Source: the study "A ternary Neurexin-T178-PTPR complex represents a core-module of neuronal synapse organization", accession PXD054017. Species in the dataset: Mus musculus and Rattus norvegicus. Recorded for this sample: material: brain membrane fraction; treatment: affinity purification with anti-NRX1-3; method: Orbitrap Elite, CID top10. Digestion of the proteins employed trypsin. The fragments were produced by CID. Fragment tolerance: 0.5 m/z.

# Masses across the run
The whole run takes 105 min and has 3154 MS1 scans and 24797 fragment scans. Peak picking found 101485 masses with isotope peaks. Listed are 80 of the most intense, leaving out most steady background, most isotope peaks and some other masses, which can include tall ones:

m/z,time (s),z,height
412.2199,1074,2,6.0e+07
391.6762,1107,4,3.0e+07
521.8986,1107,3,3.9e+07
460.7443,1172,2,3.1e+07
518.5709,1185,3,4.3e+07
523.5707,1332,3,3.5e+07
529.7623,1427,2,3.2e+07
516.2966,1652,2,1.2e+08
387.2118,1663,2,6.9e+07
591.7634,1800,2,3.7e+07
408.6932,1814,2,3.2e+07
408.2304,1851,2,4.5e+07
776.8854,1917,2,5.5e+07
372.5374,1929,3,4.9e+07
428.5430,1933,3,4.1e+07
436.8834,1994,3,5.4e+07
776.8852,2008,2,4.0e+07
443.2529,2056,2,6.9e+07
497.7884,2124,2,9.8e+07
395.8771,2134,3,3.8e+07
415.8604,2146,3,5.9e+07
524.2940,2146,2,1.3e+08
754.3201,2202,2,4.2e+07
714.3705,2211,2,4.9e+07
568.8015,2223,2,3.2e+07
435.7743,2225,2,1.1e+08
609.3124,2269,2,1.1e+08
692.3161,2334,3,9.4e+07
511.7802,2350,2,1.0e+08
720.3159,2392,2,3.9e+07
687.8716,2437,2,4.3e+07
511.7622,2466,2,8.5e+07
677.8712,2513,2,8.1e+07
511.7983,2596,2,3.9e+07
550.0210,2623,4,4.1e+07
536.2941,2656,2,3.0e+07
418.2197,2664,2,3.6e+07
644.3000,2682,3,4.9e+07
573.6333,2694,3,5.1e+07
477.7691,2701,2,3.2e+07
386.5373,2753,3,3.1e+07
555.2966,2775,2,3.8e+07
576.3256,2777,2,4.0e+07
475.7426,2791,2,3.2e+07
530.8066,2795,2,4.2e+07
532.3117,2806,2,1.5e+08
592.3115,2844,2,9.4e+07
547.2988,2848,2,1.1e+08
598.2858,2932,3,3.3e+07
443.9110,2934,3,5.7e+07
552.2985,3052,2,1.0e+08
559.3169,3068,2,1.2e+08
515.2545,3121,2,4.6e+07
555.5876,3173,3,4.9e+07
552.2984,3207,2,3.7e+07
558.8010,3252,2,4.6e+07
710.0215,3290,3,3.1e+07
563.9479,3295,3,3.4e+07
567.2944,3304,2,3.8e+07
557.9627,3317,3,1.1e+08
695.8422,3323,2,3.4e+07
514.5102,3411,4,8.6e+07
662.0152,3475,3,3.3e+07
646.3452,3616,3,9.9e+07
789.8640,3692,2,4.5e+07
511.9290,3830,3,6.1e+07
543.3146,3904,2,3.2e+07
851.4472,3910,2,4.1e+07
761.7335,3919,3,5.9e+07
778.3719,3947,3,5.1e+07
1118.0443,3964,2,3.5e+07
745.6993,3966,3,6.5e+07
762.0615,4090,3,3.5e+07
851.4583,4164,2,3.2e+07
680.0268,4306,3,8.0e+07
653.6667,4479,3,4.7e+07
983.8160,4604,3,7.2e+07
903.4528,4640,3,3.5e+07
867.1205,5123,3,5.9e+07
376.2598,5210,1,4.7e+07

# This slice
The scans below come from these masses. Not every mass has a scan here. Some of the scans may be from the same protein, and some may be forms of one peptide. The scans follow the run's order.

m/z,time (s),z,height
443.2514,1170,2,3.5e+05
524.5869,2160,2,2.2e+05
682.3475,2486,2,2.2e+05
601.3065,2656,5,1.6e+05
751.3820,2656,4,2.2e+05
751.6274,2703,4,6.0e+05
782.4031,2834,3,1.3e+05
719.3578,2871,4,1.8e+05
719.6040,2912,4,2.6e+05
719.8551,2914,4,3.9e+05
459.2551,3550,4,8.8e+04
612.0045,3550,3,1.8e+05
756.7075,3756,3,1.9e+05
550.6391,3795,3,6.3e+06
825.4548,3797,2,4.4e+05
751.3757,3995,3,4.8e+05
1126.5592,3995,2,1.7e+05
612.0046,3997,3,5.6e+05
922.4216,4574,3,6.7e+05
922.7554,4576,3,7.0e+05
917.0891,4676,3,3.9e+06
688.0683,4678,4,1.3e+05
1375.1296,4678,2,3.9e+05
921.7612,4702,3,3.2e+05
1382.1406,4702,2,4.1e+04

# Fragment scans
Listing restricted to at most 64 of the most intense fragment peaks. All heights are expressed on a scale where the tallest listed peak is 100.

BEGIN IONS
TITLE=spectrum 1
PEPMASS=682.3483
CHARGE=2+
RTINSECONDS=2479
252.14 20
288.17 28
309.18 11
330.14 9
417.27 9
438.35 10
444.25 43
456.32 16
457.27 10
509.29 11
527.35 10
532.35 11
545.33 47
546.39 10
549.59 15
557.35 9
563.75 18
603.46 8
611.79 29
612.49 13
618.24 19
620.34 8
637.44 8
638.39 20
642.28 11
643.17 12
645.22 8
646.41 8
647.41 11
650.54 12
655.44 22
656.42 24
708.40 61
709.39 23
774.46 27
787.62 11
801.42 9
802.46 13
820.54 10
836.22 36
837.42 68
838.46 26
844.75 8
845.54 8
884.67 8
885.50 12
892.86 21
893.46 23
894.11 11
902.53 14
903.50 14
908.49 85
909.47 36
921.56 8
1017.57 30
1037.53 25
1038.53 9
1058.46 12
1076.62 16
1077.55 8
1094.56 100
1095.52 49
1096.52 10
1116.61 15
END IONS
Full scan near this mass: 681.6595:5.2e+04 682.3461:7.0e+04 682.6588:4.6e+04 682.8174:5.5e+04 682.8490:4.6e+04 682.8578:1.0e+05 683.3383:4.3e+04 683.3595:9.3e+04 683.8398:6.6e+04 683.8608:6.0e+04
Sequence: [Formyl]-LKGEAEYQEIR [80%]; or LK[Formyl]GEAEYQEIR [10%]
Too few site-determining ions to place the modification firmly.
Matched peaks for the leading candidate: y9 (1094.56), y7 (908.49), y6 (837.42), y5 (708.40), y9 iso1 (1095.52), y4 (545.33), y7 iso1 (909.47), y10^2 (611.79), y2 (288.17), y6 iso1 (838.46), y8 (1037.53), b6 (656.42), y5 iso1 (709.39), b2-18 (252.14), b6-18 (638.39), b4 (456.32), b9 (1076.62), b7-17 (802.46), b9-18 (1058.46), b5-18 (509.29), b3-18 (309.18), b4-18 (438.35), b5 (527.35), y4 iso1 (546.39), y3 (417.27), y8 iso1 (1038.53), b7-18 (801.42)

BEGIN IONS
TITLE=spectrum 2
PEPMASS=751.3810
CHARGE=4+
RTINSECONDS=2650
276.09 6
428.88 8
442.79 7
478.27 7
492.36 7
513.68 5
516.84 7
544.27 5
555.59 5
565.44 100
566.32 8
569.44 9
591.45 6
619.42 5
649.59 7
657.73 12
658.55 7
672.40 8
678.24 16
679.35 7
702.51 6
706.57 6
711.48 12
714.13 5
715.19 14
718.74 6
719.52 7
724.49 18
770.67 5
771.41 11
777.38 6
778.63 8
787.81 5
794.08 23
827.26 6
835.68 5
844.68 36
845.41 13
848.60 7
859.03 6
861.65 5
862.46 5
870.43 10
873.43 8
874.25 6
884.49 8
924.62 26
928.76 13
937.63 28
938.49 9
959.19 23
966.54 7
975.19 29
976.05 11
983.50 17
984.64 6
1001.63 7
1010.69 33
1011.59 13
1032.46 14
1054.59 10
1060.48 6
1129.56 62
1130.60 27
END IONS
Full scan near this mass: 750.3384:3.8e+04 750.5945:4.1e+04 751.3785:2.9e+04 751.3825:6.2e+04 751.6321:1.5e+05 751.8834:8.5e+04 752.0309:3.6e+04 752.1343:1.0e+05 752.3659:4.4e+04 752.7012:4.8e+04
Sequence: KGQDDKVLVATC[Carbamidomethyl]TSANGKPPSAVSWETR [99%]
Matched peaks: y10^2 (565.44), y10 (1129.56), y16^2 (844.68), y19^2 (1010.69), y18^2 (975.19), b18^2 (937.63), y10 iso1 (1130.60), y17^2 (924.62), y15^2 (794.08), b9 (983.50), y5 (678.24), y9 (1032.46), b16^2 (845.41), b19^3 or y12^2 (657.73), b7 (771.41), b10 (1054.59), b8 (884.49), b17^2 (873.43), b6 (672.40), y5 iso1 (679.35), b9^2 (492.36), y9^2 (516.84), b8^2 (442.79), y6 (777.38), y2 (276.09), b9 iso1 (984.64), b15^2 (787.81), b5 (544.27)

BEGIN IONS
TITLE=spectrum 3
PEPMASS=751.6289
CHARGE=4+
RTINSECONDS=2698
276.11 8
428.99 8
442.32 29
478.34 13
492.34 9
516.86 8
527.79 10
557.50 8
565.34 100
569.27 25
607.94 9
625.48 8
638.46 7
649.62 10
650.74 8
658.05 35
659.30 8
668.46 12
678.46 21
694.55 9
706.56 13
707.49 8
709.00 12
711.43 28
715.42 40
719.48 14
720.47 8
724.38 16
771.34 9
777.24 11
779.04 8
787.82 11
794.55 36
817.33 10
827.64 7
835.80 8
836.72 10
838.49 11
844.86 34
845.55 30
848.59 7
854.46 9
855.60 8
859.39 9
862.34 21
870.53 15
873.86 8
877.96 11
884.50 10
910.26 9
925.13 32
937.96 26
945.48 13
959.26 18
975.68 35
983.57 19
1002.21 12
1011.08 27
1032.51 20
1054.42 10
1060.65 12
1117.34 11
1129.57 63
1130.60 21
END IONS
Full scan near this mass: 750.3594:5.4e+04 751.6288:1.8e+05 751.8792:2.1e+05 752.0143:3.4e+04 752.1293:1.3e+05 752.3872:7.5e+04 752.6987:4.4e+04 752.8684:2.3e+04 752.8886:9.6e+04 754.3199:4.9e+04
Against scan 2, the neutral mass is about 0.99 Da heavier. The peaks in common include that scan's y9, y9^2, y10, y10^2, y15^2, y16^2, y18^2 and y19^2.
Sequence: KGQDDKVLVATC[Carbamidomethyl]TSAN[Deamidated]GKPPSAVSWETR [98%]
Matched peaks: y10^2 (565.34), y10 (1129.57), y13^2 (715.42), y15^2 (794.55), y12^2 or b19^3 (658.05), y18^2 (975.68), y16^2 (844.86), y17^2 (925.13), y19^2 (1011.08), b18^2 (937.96), y5 (678.46), y10 iso1 (1130.60), y9 (1032.51), b9 (983.57), y20^2 (1060.65), b13^2 (709.00), y21^2 (1117.34), y6 (777.24), b15^2 (787.82), b8 (884.50), b10^2 (527.79), b10 (1054.42), b9^2 (492.34), b7 (771.34), y24^3 (859.39), b17^2 (873.86), y2 (276.11), b15-18^2 (779.04), b4 (428.99), y9^2 (516.86), y7 (848.59)

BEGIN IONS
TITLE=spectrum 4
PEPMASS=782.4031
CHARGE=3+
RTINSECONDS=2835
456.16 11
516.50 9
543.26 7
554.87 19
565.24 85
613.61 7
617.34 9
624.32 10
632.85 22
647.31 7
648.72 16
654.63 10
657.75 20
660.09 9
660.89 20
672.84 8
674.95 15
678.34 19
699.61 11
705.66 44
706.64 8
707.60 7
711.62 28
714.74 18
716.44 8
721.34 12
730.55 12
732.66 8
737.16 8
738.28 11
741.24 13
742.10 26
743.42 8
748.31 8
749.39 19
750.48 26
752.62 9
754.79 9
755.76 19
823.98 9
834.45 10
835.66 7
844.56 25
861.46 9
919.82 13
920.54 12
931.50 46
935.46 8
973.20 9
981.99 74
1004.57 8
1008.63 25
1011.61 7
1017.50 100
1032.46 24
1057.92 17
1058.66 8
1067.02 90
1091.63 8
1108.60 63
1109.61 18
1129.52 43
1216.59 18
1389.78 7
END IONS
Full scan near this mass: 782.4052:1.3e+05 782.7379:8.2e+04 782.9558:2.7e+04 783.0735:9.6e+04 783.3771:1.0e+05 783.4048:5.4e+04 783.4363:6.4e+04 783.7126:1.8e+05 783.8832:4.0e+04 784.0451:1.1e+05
Compared with scan 2, this peptide measures about 657.31 Da lighter. Recurring here: scan 2's y5, y9, y10, y10^2 and y16^2.
Sequence: VLVATC[Propionamide]TSANGKPPSAVSWETR [75%]
Matched peaks: y19^2 (1017.50), y20^2 (1067.02), y10^2 (565.24), y18^2 (981.99), y17^2 (931.50), b14^2 (705.66), y10 (1129.52), y14^2 (750.48), y16^2 (844.56), y19-18^2 (1008.63), y9 (1032.46), y12^2 or b13^2 (657.75), y5 (678.34), b15^2 or y21^3 (749.39), y13^2 (714.74), b12 (1216.59), b17^2 (834.45), y8 (935.46)

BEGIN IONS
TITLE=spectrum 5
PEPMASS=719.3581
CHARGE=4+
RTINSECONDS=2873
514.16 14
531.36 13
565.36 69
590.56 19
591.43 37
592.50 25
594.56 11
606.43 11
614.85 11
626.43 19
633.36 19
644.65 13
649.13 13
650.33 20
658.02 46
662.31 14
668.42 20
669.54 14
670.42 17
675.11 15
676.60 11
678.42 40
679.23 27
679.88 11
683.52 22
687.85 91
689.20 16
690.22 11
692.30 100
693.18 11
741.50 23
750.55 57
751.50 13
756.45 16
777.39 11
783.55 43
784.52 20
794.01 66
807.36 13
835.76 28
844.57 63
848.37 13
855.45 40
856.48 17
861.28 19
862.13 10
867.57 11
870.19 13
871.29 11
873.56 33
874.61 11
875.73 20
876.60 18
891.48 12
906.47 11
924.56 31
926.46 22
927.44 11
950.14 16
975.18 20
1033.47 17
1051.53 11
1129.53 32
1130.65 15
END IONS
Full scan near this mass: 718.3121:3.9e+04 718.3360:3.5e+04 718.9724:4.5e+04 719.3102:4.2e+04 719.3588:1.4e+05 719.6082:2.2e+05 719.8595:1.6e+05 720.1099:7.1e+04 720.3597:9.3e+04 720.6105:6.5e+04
Compared with scan 2, this peptide measures about 128.09 Da lighter. Recurring here: that scan's y5, y6, y10, y10^2, y15^2, y16^2, y17^2 and y18^2. Shifted by that mass, divided by the ion's charge: scan 2's b8 to 756.45 (b7 here), b9 to 855.45 (b8 here), b10 to 926.46 (b9 here), b18^2 to 873.56 (b17^2 here).
Sequence: GQDDKVLVATC[Carbamidomethyl]TSANGKPPSAVSWETR [99%]
Matched peaks: y10^2 (565.36), y15^2 (794.01), y16^2 (844.57), y14^2 (750.55), y12^2 (658.02), y5 (678.42), b8 (855.45), y4 (591.43), b17^2 (873.56), y10 (1129.53), y17^2 (924.56), b9 (926.46), y18^2 (975.18), b8 iso1 (856.48), b7 (756.45), y10 iso1 (1130.65), y7 (848.37), b9 iso1 (927.44), y6 (777.39)

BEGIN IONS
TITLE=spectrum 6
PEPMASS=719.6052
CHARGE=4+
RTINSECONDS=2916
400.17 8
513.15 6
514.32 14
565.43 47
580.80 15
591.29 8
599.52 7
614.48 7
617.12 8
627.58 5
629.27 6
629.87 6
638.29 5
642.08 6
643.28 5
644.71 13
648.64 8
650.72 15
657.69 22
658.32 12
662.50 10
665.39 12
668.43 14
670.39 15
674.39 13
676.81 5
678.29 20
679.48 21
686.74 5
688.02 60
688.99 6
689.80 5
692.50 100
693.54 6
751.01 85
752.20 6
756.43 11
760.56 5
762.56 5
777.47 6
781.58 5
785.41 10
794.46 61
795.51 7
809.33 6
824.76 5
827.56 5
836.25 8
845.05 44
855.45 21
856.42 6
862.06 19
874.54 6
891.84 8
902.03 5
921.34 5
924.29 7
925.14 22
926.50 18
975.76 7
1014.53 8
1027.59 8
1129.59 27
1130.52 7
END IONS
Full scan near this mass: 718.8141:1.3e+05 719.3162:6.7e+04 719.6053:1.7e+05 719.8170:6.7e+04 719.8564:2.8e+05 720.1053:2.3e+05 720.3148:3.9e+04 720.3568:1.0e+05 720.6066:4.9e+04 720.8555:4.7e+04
Against scan 5, this peptide measures about 0.99 Da heavier. The peaks in common include scan 5's y4, y5, y6, y10, y10^2, y14^2, y15^2 and y16^2.
Sequence: GQDDKVLVATC[Carbamidomethyl]TSAN[Deamidated]GKPPSAVSWETR [90%]
Matched peaks: y14^2 (751.01), y15^2 (794.46), b13^2 (688.02), y10^2 (565.43), y16^2 (845.05), y10 (1129.59), y17^2 (925.14), b8 (855.45), b13-18^2 (679.48), y5 (678.29), b9 (926.50), y18^3 (650.72), b10^2 (514.32), y19^3 (674.39), b7 (756.43), y15-18^2 (785.41), b10 (1027.59), y17^3 (617.12), y4 (591.29), y10 iso1 (1130.52), y6 (777.47), b8 iso1 (856.42), b15^2 (781.58)

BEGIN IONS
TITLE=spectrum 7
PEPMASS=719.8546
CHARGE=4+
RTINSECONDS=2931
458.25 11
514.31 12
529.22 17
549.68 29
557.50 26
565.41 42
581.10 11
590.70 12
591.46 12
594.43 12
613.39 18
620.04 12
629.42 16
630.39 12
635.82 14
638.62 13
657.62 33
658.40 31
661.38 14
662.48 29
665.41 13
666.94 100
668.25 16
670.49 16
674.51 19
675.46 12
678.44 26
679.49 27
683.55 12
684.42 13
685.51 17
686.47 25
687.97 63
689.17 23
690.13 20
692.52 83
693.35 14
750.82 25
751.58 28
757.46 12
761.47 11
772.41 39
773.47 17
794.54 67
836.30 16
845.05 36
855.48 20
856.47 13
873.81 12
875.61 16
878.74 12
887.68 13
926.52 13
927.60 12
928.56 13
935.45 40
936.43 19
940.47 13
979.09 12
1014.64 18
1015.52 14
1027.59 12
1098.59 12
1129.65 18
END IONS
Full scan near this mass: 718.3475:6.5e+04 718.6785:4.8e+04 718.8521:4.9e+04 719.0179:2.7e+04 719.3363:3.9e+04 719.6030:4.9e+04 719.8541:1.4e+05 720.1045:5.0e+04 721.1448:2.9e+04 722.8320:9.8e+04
Sequence: GQDDKVLVATC[Carbamidomethyl]TSAN[Deamidated]GKPPSAVSWETR as its M+1 isotope [85%]
Matched peaks: y15^2 (794.54), y10^2 (565.41), y8 (935.45), b15-18^2 or y22-18^3 (772.41), y16^2 (845.05), y5 (678.44), b8 (855.48), y8 iso1 (936.43), y10 (1129.65), b20^2 or y9-18 (1014.64), y5-17 (661.38), b9 (926.52), b8 iso1 (856.47), b10 (1027.59), b10^2 (514.31), y4 (591.46), b11^2 (594.43)

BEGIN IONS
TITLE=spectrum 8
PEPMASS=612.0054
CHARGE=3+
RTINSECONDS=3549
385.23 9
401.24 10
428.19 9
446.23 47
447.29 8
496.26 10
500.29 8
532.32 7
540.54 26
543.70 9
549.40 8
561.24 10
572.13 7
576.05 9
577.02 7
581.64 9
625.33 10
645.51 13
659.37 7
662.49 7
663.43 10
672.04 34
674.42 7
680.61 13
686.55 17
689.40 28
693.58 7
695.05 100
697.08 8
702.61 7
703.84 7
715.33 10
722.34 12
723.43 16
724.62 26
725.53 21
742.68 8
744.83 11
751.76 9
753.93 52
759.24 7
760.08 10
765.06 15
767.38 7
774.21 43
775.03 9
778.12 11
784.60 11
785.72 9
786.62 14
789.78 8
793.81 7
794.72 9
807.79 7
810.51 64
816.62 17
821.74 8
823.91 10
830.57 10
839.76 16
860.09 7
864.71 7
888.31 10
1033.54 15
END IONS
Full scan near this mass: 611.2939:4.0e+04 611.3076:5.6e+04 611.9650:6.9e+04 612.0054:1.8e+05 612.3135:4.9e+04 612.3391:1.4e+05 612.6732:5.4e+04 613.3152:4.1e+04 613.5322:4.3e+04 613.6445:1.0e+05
Sequence: RVEFLRPS[Formyl]FIDGTIR [85%]
Matched peaks: b11^2 (695.05), y4 (446.23), b13^2 (774.21), y14^2 (839.76), b12^2 (723.43), y9 (1033.54), b13-18^2 (765.06), b5 (645.51), b14^2 or y14-18^2 (830.57), y5 (561.24), b6^2 (401.24), b3 (385.23), y4 iso1 (447.29), y13^2 (789.78), y6 (674.42), b4 (532.32)

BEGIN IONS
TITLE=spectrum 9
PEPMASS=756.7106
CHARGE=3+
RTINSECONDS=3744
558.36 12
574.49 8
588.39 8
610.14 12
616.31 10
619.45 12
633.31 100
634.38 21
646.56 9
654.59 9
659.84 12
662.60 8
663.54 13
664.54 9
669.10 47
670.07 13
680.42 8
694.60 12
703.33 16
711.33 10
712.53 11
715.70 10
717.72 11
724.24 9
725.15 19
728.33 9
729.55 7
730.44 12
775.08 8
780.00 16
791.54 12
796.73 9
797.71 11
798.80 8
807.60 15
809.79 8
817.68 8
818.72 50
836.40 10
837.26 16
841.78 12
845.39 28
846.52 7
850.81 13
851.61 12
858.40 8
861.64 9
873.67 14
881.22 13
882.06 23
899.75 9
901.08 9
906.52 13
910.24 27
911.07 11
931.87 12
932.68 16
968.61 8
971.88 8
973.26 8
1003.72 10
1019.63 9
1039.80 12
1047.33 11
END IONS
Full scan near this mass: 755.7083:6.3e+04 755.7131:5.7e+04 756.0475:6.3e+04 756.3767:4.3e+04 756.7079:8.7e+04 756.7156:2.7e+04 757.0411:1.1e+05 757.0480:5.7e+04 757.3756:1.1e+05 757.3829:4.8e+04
Sequence: QNMAIYNPTM[Oxidation]GVSVLPPYEK [65%]; or QNM[Oxidation]AIYNPTMGVSVLPPYEK [20%]
Too few site-determining ions to place the modification firmly.
Matched peaks for the leading candidate: y5 (633.31), b15^2 (818.72), y12^2 or b12^2 (669.10), y5 iso1 (634.38), y8 or b8 (932.68), b5 (558.36), b11^2 (619.45), b13^2 (712.53), y13^2 (717.72)

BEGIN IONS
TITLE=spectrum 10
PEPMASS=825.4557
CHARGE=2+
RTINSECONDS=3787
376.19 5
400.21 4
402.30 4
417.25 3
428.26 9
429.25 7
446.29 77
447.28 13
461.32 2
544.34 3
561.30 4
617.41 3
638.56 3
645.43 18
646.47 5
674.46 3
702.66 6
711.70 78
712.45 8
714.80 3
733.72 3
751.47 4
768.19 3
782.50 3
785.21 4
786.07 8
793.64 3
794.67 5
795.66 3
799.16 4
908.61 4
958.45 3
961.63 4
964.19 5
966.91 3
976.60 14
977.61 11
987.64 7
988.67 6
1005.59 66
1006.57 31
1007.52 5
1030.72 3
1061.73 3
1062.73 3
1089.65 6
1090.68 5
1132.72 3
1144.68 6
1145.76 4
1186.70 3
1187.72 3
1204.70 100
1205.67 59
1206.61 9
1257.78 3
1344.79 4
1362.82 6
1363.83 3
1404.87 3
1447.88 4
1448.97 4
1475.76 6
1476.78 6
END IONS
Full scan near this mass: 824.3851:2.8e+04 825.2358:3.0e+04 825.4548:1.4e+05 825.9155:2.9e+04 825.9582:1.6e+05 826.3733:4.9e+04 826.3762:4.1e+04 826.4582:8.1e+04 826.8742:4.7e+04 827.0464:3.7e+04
Against scan 8, the neutral mass is about 184.10 Da lighter. Shared peaks include scan 8's y4, y5 and y6.
Sequence: VEFLRPSFIDGTIR [99%]
Matched peaks: b10 (1204.70), y12^2 (711.70), y4 (446.29), y9 (1005.59), b10 iso1 (1205.67), y9 iso1 (1006.57), b5 (645.43), b8 (976.60), y4 iso1 (447.28), b8 iso1 (977.61), y4-18 (428.26), y9-18 (987.64), b9 (1089.65), y10-17 (1144.68), b12 (1362.82), b13 (1475.76), b13 iso1 (1476.78), b5 iso1 (646.47), b9 iso1 (1090.68), b3 (376.19), a13 (1447.88), b12-18 (1344.79), y5 (561.30), y10-17 iso1 (1145.76), y8 (908.61), y11-17 (1257.78), b10-17 (1187.72), a5 (617.41), y6 (674.46), b10-18 (1186.70), y5-17 (544.34), y12-17 (1404.87), b12 iso1 (1363.83), a4 (461.32)

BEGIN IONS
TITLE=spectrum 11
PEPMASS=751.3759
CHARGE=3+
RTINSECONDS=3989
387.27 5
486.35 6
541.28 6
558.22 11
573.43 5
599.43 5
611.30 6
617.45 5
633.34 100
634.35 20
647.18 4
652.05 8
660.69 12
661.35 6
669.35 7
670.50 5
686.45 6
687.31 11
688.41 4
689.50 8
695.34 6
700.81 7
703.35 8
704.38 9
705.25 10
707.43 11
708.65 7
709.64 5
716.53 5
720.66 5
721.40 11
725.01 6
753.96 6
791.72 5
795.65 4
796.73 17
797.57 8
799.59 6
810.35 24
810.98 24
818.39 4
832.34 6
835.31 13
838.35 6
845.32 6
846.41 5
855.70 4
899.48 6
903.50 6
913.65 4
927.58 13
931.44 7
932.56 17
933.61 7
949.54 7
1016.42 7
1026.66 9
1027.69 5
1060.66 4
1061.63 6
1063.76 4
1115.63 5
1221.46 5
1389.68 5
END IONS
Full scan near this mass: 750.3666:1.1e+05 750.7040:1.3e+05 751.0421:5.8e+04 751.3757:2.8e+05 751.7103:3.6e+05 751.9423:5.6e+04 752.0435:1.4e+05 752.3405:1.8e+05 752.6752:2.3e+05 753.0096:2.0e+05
Sequence: QNMAIYNPTMGVSVLPPYEK [90%]
Matched peaks: y5 (633.34), b15^2 (810.35), y5 iso1 (634.35), y8 (932.56), b7 (835.31), b12^2 or y12^2 (660.69), b6 (721.40), b5 (558.22), b13^2 or b6-17 (704.38), b6-18 (703.35), y8 iso1 (933.61), b14^2 (753.96), b11^2 (611.30), b5-17 (541.28), b11 (1221.46), b13-18 (1389.68), b7-17 (818.39)

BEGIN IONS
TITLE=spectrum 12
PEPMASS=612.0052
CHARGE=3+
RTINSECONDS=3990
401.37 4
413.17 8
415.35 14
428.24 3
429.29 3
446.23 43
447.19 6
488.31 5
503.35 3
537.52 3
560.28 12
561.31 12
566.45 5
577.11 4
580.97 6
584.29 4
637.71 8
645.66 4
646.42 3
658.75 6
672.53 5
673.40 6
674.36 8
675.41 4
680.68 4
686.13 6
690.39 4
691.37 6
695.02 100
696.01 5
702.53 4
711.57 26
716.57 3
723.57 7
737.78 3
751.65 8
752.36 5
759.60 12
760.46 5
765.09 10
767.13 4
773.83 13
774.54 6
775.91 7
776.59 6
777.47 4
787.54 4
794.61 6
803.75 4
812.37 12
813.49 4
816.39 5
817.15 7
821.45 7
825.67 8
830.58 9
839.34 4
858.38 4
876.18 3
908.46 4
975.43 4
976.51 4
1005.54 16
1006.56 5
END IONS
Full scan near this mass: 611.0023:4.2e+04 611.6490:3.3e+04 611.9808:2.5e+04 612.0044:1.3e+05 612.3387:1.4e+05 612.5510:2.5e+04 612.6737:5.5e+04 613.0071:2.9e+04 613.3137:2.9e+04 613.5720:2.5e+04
The same precursor as scan 8, but 7 min later. A modification may sit on another residue here, which would move the fragments between the two sites. The peaks in common include that scan's b11^2, b13^2, y4, y5 and y6.
Sequence: [Formyl]-RVEFLRPSFIDGTIR [70%]
Matched peaks: b11^2 (695.02), y4 (446.23), y12^2 (711.57), y9 (1005.54), b6^2 (415.35), b13^2 (773.83), y5 (561.31), b6-17 (812.37), b4 (560.28), b13-18^2 (765.09), b14^2 (830.58), y14^2 (825.67), b10^2 or y11^2 (637.71), y6 (674.36), b3 (413.17), y7 (821.45), y13^2 (775.91), b5 (673.40), y4 iso1 (447.19), y9 iso1 (1006.56), b6-17 iso1 (813.49), y6 iso1 (675.41), y9^2 (503.35), y4-18 (428.24)

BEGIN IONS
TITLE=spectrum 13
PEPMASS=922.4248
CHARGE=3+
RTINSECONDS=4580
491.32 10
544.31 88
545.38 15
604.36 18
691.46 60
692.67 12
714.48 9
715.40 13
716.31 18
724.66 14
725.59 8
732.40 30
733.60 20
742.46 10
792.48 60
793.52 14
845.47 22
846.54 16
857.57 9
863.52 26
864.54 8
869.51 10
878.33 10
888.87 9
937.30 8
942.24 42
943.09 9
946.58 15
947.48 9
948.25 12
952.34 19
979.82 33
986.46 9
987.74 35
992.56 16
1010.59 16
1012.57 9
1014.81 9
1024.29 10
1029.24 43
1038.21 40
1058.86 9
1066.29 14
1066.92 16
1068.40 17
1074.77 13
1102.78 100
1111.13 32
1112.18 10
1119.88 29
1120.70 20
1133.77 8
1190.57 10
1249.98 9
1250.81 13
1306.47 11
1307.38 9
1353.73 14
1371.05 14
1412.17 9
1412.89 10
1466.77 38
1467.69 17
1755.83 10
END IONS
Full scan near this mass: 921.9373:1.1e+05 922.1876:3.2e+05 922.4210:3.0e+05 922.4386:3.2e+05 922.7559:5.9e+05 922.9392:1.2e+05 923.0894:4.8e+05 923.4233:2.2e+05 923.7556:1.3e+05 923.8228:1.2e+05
Sequence: LSGLELEDEGM[Oxidation]YIC[Carbamidomethyl]EFATFPTGNR [99%]
Matched peaks: b19-18^2 (1102.78), y5 (544.31), y7 (792.48), y6 (691.46), b18-18^2 (1029.24), b18^2 (1038.21), b13 (1466.77), b17^2 (987.74), y8 (863.52), y8-18 (845.47), b13 iso1 (1467.69), y9-18 (992.56), y9 (1010.59), y5 iso1 (545.38), y7 iso1 (793.52), b12 (1353.73), b15^2 (878.33), b11 (1190.57), b15-18^2 (869.51), b7 (742.46), b15 (1755.83), b8 (857.57), y17^2 (1012.57), b9 (986.46), a7 (714.48), y8 iso1 (864.54), y19^2 (1133.77)

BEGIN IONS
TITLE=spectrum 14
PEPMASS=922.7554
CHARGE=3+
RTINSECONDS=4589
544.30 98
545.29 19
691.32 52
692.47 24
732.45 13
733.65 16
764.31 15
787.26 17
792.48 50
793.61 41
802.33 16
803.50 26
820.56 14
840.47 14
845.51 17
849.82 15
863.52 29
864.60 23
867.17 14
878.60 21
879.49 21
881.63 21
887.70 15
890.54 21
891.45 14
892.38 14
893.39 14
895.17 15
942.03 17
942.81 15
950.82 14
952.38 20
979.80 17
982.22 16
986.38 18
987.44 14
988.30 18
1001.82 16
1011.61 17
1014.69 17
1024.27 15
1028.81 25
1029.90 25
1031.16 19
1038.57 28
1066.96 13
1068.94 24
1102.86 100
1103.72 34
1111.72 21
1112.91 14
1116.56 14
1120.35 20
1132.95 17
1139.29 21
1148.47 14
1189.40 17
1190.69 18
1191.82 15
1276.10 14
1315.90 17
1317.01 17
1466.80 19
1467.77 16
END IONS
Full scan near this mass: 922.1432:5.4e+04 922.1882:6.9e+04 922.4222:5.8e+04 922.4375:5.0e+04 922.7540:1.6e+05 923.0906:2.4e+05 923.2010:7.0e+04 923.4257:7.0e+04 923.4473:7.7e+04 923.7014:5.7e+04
Sequence: LSGLELEDEGM[Oxidation]YIC[Carbamidomethyl]EFATFPTGNR as its M+1 isotope [90%]
Matched peaks: b19-18^2 (1102.86), y5 (544.30), y6 (691.32), y7 (792.48), y8 (863.52), y6 iso1 (692.47), b19^2 (1111.72), y15^2 (890.54), b15^2 (878.60), b13 (1466.80), y5 iso1 (545.29), b9 (986.38), b11 (1190.69), y8-18 (845.51), b13 iso1 (1467.77), b11 iso1 (1191.82)

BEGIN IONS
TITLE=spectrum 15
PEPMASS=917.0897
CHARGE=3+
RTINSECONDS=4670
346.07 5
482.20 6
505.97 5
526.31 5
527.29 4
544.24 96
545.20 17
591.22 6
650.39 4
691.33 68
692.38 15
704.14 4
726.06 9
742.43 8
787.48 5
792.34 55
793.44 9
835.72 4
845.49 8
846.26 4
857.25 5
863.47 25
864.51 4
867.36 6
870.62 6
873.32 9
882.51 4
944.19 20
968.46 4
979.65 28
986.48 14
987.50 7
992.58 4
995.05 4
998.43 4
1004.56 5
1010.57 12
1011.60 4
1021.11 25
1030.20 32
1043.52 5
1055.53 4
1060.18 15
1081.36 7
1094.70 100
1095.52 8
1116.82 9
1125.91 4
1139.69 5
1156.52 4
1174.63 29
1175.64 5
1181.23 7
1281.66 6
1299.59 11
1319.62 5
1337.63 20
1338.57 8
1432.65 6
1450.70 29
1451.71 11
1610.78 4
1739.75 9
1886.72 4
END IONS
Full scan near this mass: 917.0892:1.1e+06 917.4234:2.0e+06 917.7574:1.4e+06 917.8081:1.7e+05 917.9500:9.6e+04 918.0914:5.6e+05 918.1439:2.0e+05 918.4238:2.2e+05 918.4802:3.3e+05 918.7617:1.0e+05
Against scan 13, the neutral mass is about 16.01 Da lighter. Shared peaks include that scan's b7, b9, y5, y6, y7, y8 and y9. Shifted by that mass, divided by the ion's charge: scan 13's b11 to 1174.63, b12 to 1337.63, b13 to 1450.70, b15 to 1739.75, b15^2 to 870.62.
Sequence: LSGLELEDEGMYIC[Carbamidomethyl]EFATFPTGNR [99%]
Matched peaks: b19-18^2 (1094.70), y5 (544.24), y6 (691.33), y7 (792.34), b18^2 (1030.20), b11 (1174.63), b13 (1450.70), b17^2 (979.65), b18-18^2 (1021.11), y8 (863.47), b16^2 (944.19), b12 (1337.63), y5 iso1 (545.20), y18-18^2 (1060.18), y6 iso1 (692.38), b9 (986.48), y9 (1010.57), b13 iso1 (1451.71), y11 (1299.59), y19-18^2 or y19-17^2 (1116.82), y7 iso1 (793.44), y15-18^2 (873.32), b15 (1739.75), b13^2 (726.06), b12 iso1 (1338.57), b7 (742.43), b9 iso1 (987.50), b15^2 (870.62), y11-18 (1281.66), b5-18 (482.20), b13-18 (1432.65), b11 iso1 (1175.64), y17^2 (1004.56), y10 (1139.69), b10 (1043.52), y9^2 (505.97), b12-18 (1319.62), y5-18 (526.31), b9-18 (968.46), y11^2 (650.39), y15^2 (882.51), y9 iso1 (1011.60), y9-18 (992.58), b11-18 (1156.52), y8 iso1 (864.51), b14 (1610.78), b16 (1886.72)

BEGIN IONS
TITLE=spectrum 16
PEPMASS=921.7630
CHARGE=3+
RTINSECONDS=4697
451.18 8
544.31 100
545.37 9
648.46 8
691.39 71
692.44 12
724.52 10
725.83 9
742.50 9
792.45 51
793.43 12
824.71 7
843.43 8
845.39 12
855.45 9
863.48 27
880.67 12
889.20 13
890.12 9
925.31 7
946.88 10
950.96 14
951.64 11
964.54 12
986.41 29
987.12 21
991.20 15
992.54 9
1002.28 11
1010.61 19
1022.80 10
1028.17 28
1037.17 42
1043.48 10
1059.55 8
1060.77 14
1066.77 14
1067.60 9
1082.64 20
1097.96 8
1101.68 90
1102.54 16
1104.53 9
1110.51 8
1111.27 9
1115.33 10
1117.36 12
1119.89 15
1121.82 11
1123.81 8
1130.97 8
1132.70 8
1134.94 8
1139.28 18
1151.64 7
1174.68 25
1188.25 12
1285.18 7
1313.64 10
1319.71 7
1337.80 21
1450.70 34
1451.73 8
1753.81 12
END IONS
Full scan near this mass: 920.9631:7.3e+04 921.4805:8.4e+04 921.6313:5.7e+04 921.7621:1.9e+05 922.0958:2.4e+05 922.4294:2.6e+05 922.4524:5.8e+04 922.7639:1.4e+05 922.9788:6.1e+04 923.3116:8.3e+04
Compared with scan 15, this peptide measures about 14.02 Da heavier. Recurring here: that scan's b11, b13, b13^2, y5, y6, y7, y8 and y9. Shifted by that mass, divided by the ion's charge: scan 15's b15 to 1753.81, b16^2 to 950.96, b18^2 to 1037.17, y11 to 1313.64.
Sequence: LSGLELEDEGMYIC[Propionamide]EFATFPTGNR [90%]
Matched peaks: y5 (544.31), b19-18^2 (1101.68), y6 (691.39), y7 (792.45), b18^2 (1037.17), b13 (1450.70), b9 or b17^2 (986.41), b18-18^2 (1028.17), y8 (863.48), b11 (1174.68), y9 (1010.61), b16^2 (950.96), y20-18^2 (1188.25), b15 (1753.81), y8-18 (845.39), y6 iso1 (692.44), y7 iso1 (793.43), b7-18 (724.52), b10 (1043.48), y11 (1313.64), y5 iso1 (545.37), y9-18 (992.54), b13^2 (725.83), b7 (742.50), y19^2 (1132.70), b19^2 (1110.51), b13 iso1 (1451.73), y11-18^2 (648.46), y19-18^2 (1123.81), b12-18 (1319.71)

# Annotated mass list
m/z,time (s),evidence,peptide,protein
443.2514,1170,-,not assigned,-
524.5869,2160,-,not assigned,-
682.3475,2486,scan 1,[Formyl]-LKGEAEYQEIR (site uncertain),Nectin1
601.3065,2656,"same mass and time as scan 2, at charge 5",KGQDDKVLVATC[Carbamidomethyl]TSANGKPPSAVSWETR,Nectin1
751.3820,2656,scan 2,KGQDDKVLVATC[Carbamidomethyl]TSANGKPPSAVSWETR,Nectin1
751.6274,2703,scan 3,KGQDDKVLVATC[Carbamidomethyl]TSAN[Deamidated]GKPPSAVSWETR,Nectin1
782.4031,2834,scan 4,VLVATC[Propionamide]TSANGKPPSAVSWETR (uncertain),"Nectin1, if the peptide is right"
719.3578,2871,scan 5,GQDDKVLVATC[Carbamidomethyl]TSANGKPPSAVSWETR,Nectin1
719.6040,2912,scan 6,GQDDKVLVATC[Carbamidomethyl]TSAN[Deamidated]GKPPSAVSWETR,Nectin1
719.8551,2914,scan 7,GQDDKVLVATC[Carbamidomethyl]TSAN[Deamidated]GKPPSAVSWETR as its M+1 isotope,Nectin1
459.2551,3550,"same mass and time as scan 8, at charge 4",RVEFLRPS[Formyl]FIDGTIR,Nectin1
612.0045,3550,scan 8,RVEFLRPS[Formyl]FIDGTIR,Nectin1
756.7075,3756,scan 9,QNMAIYNPTM[Oxidation]GVSVLPPYEK (site uncertain),Nectin1
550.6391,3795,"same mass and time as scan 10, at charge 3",VEFLRPSFIDGTIR,Nectin1
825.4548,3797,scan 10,VEFLRPSFIDGTIR,Nectin1
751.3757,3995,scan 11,QNMAIYNPTMGVSVLPPYEK,Nectin1
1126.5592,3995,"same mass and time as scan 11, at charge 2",QNMAIYNPTMGVSVLPPYEK,Nectin1
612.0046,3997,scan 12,[Formyl]-RVEFLRPSFIDGTIR (uncertain),"Nectin1, if the peptide is right"
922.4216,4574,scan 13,LSGLELEDEGM[Oxidation]YIC[Carbamidomethyl]EFATFPTGNR,Nectin1
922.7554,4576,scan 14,LSGLELEDEGM[Oxidation]YIC[Carbamidomethyl]EFATFPTGNR as its M+1 isotope,Nectin1
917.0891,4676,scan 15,LSGLELEDEGMYIC[Carbamidomethyl]EFATFPTGNR,Nectin1
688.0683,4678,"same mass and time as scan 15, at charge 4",LSGLELEDEGMYIC[Carbamidomethyl]EFATFPTGNR,Nectin1
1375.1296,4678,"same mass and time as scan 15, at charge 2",LSGLELEDEGMYIC[Carbamidomethyl]EFATFPTGNR,Nectin1
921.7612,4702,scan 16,LSGLELEDEGMYIC[Propionamide]EFATFPTGNR,Nectin1
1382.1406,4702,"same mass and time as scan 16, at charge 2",LSGLELEDEGMYIC[Propionamide]EFATFPTGNR,Nectin1

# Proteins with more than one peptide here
- Scans 1, 2, 3, 5, 6, 7, 8, 9, 10, 11, 13, 14, 15 and 16: 7 peptides of Nectin-1 (Nectin1, Q9JKF6). These scans cover residues 76-134 and 161-199 of its 515 residues. Scans 4 and 12 may belong here too.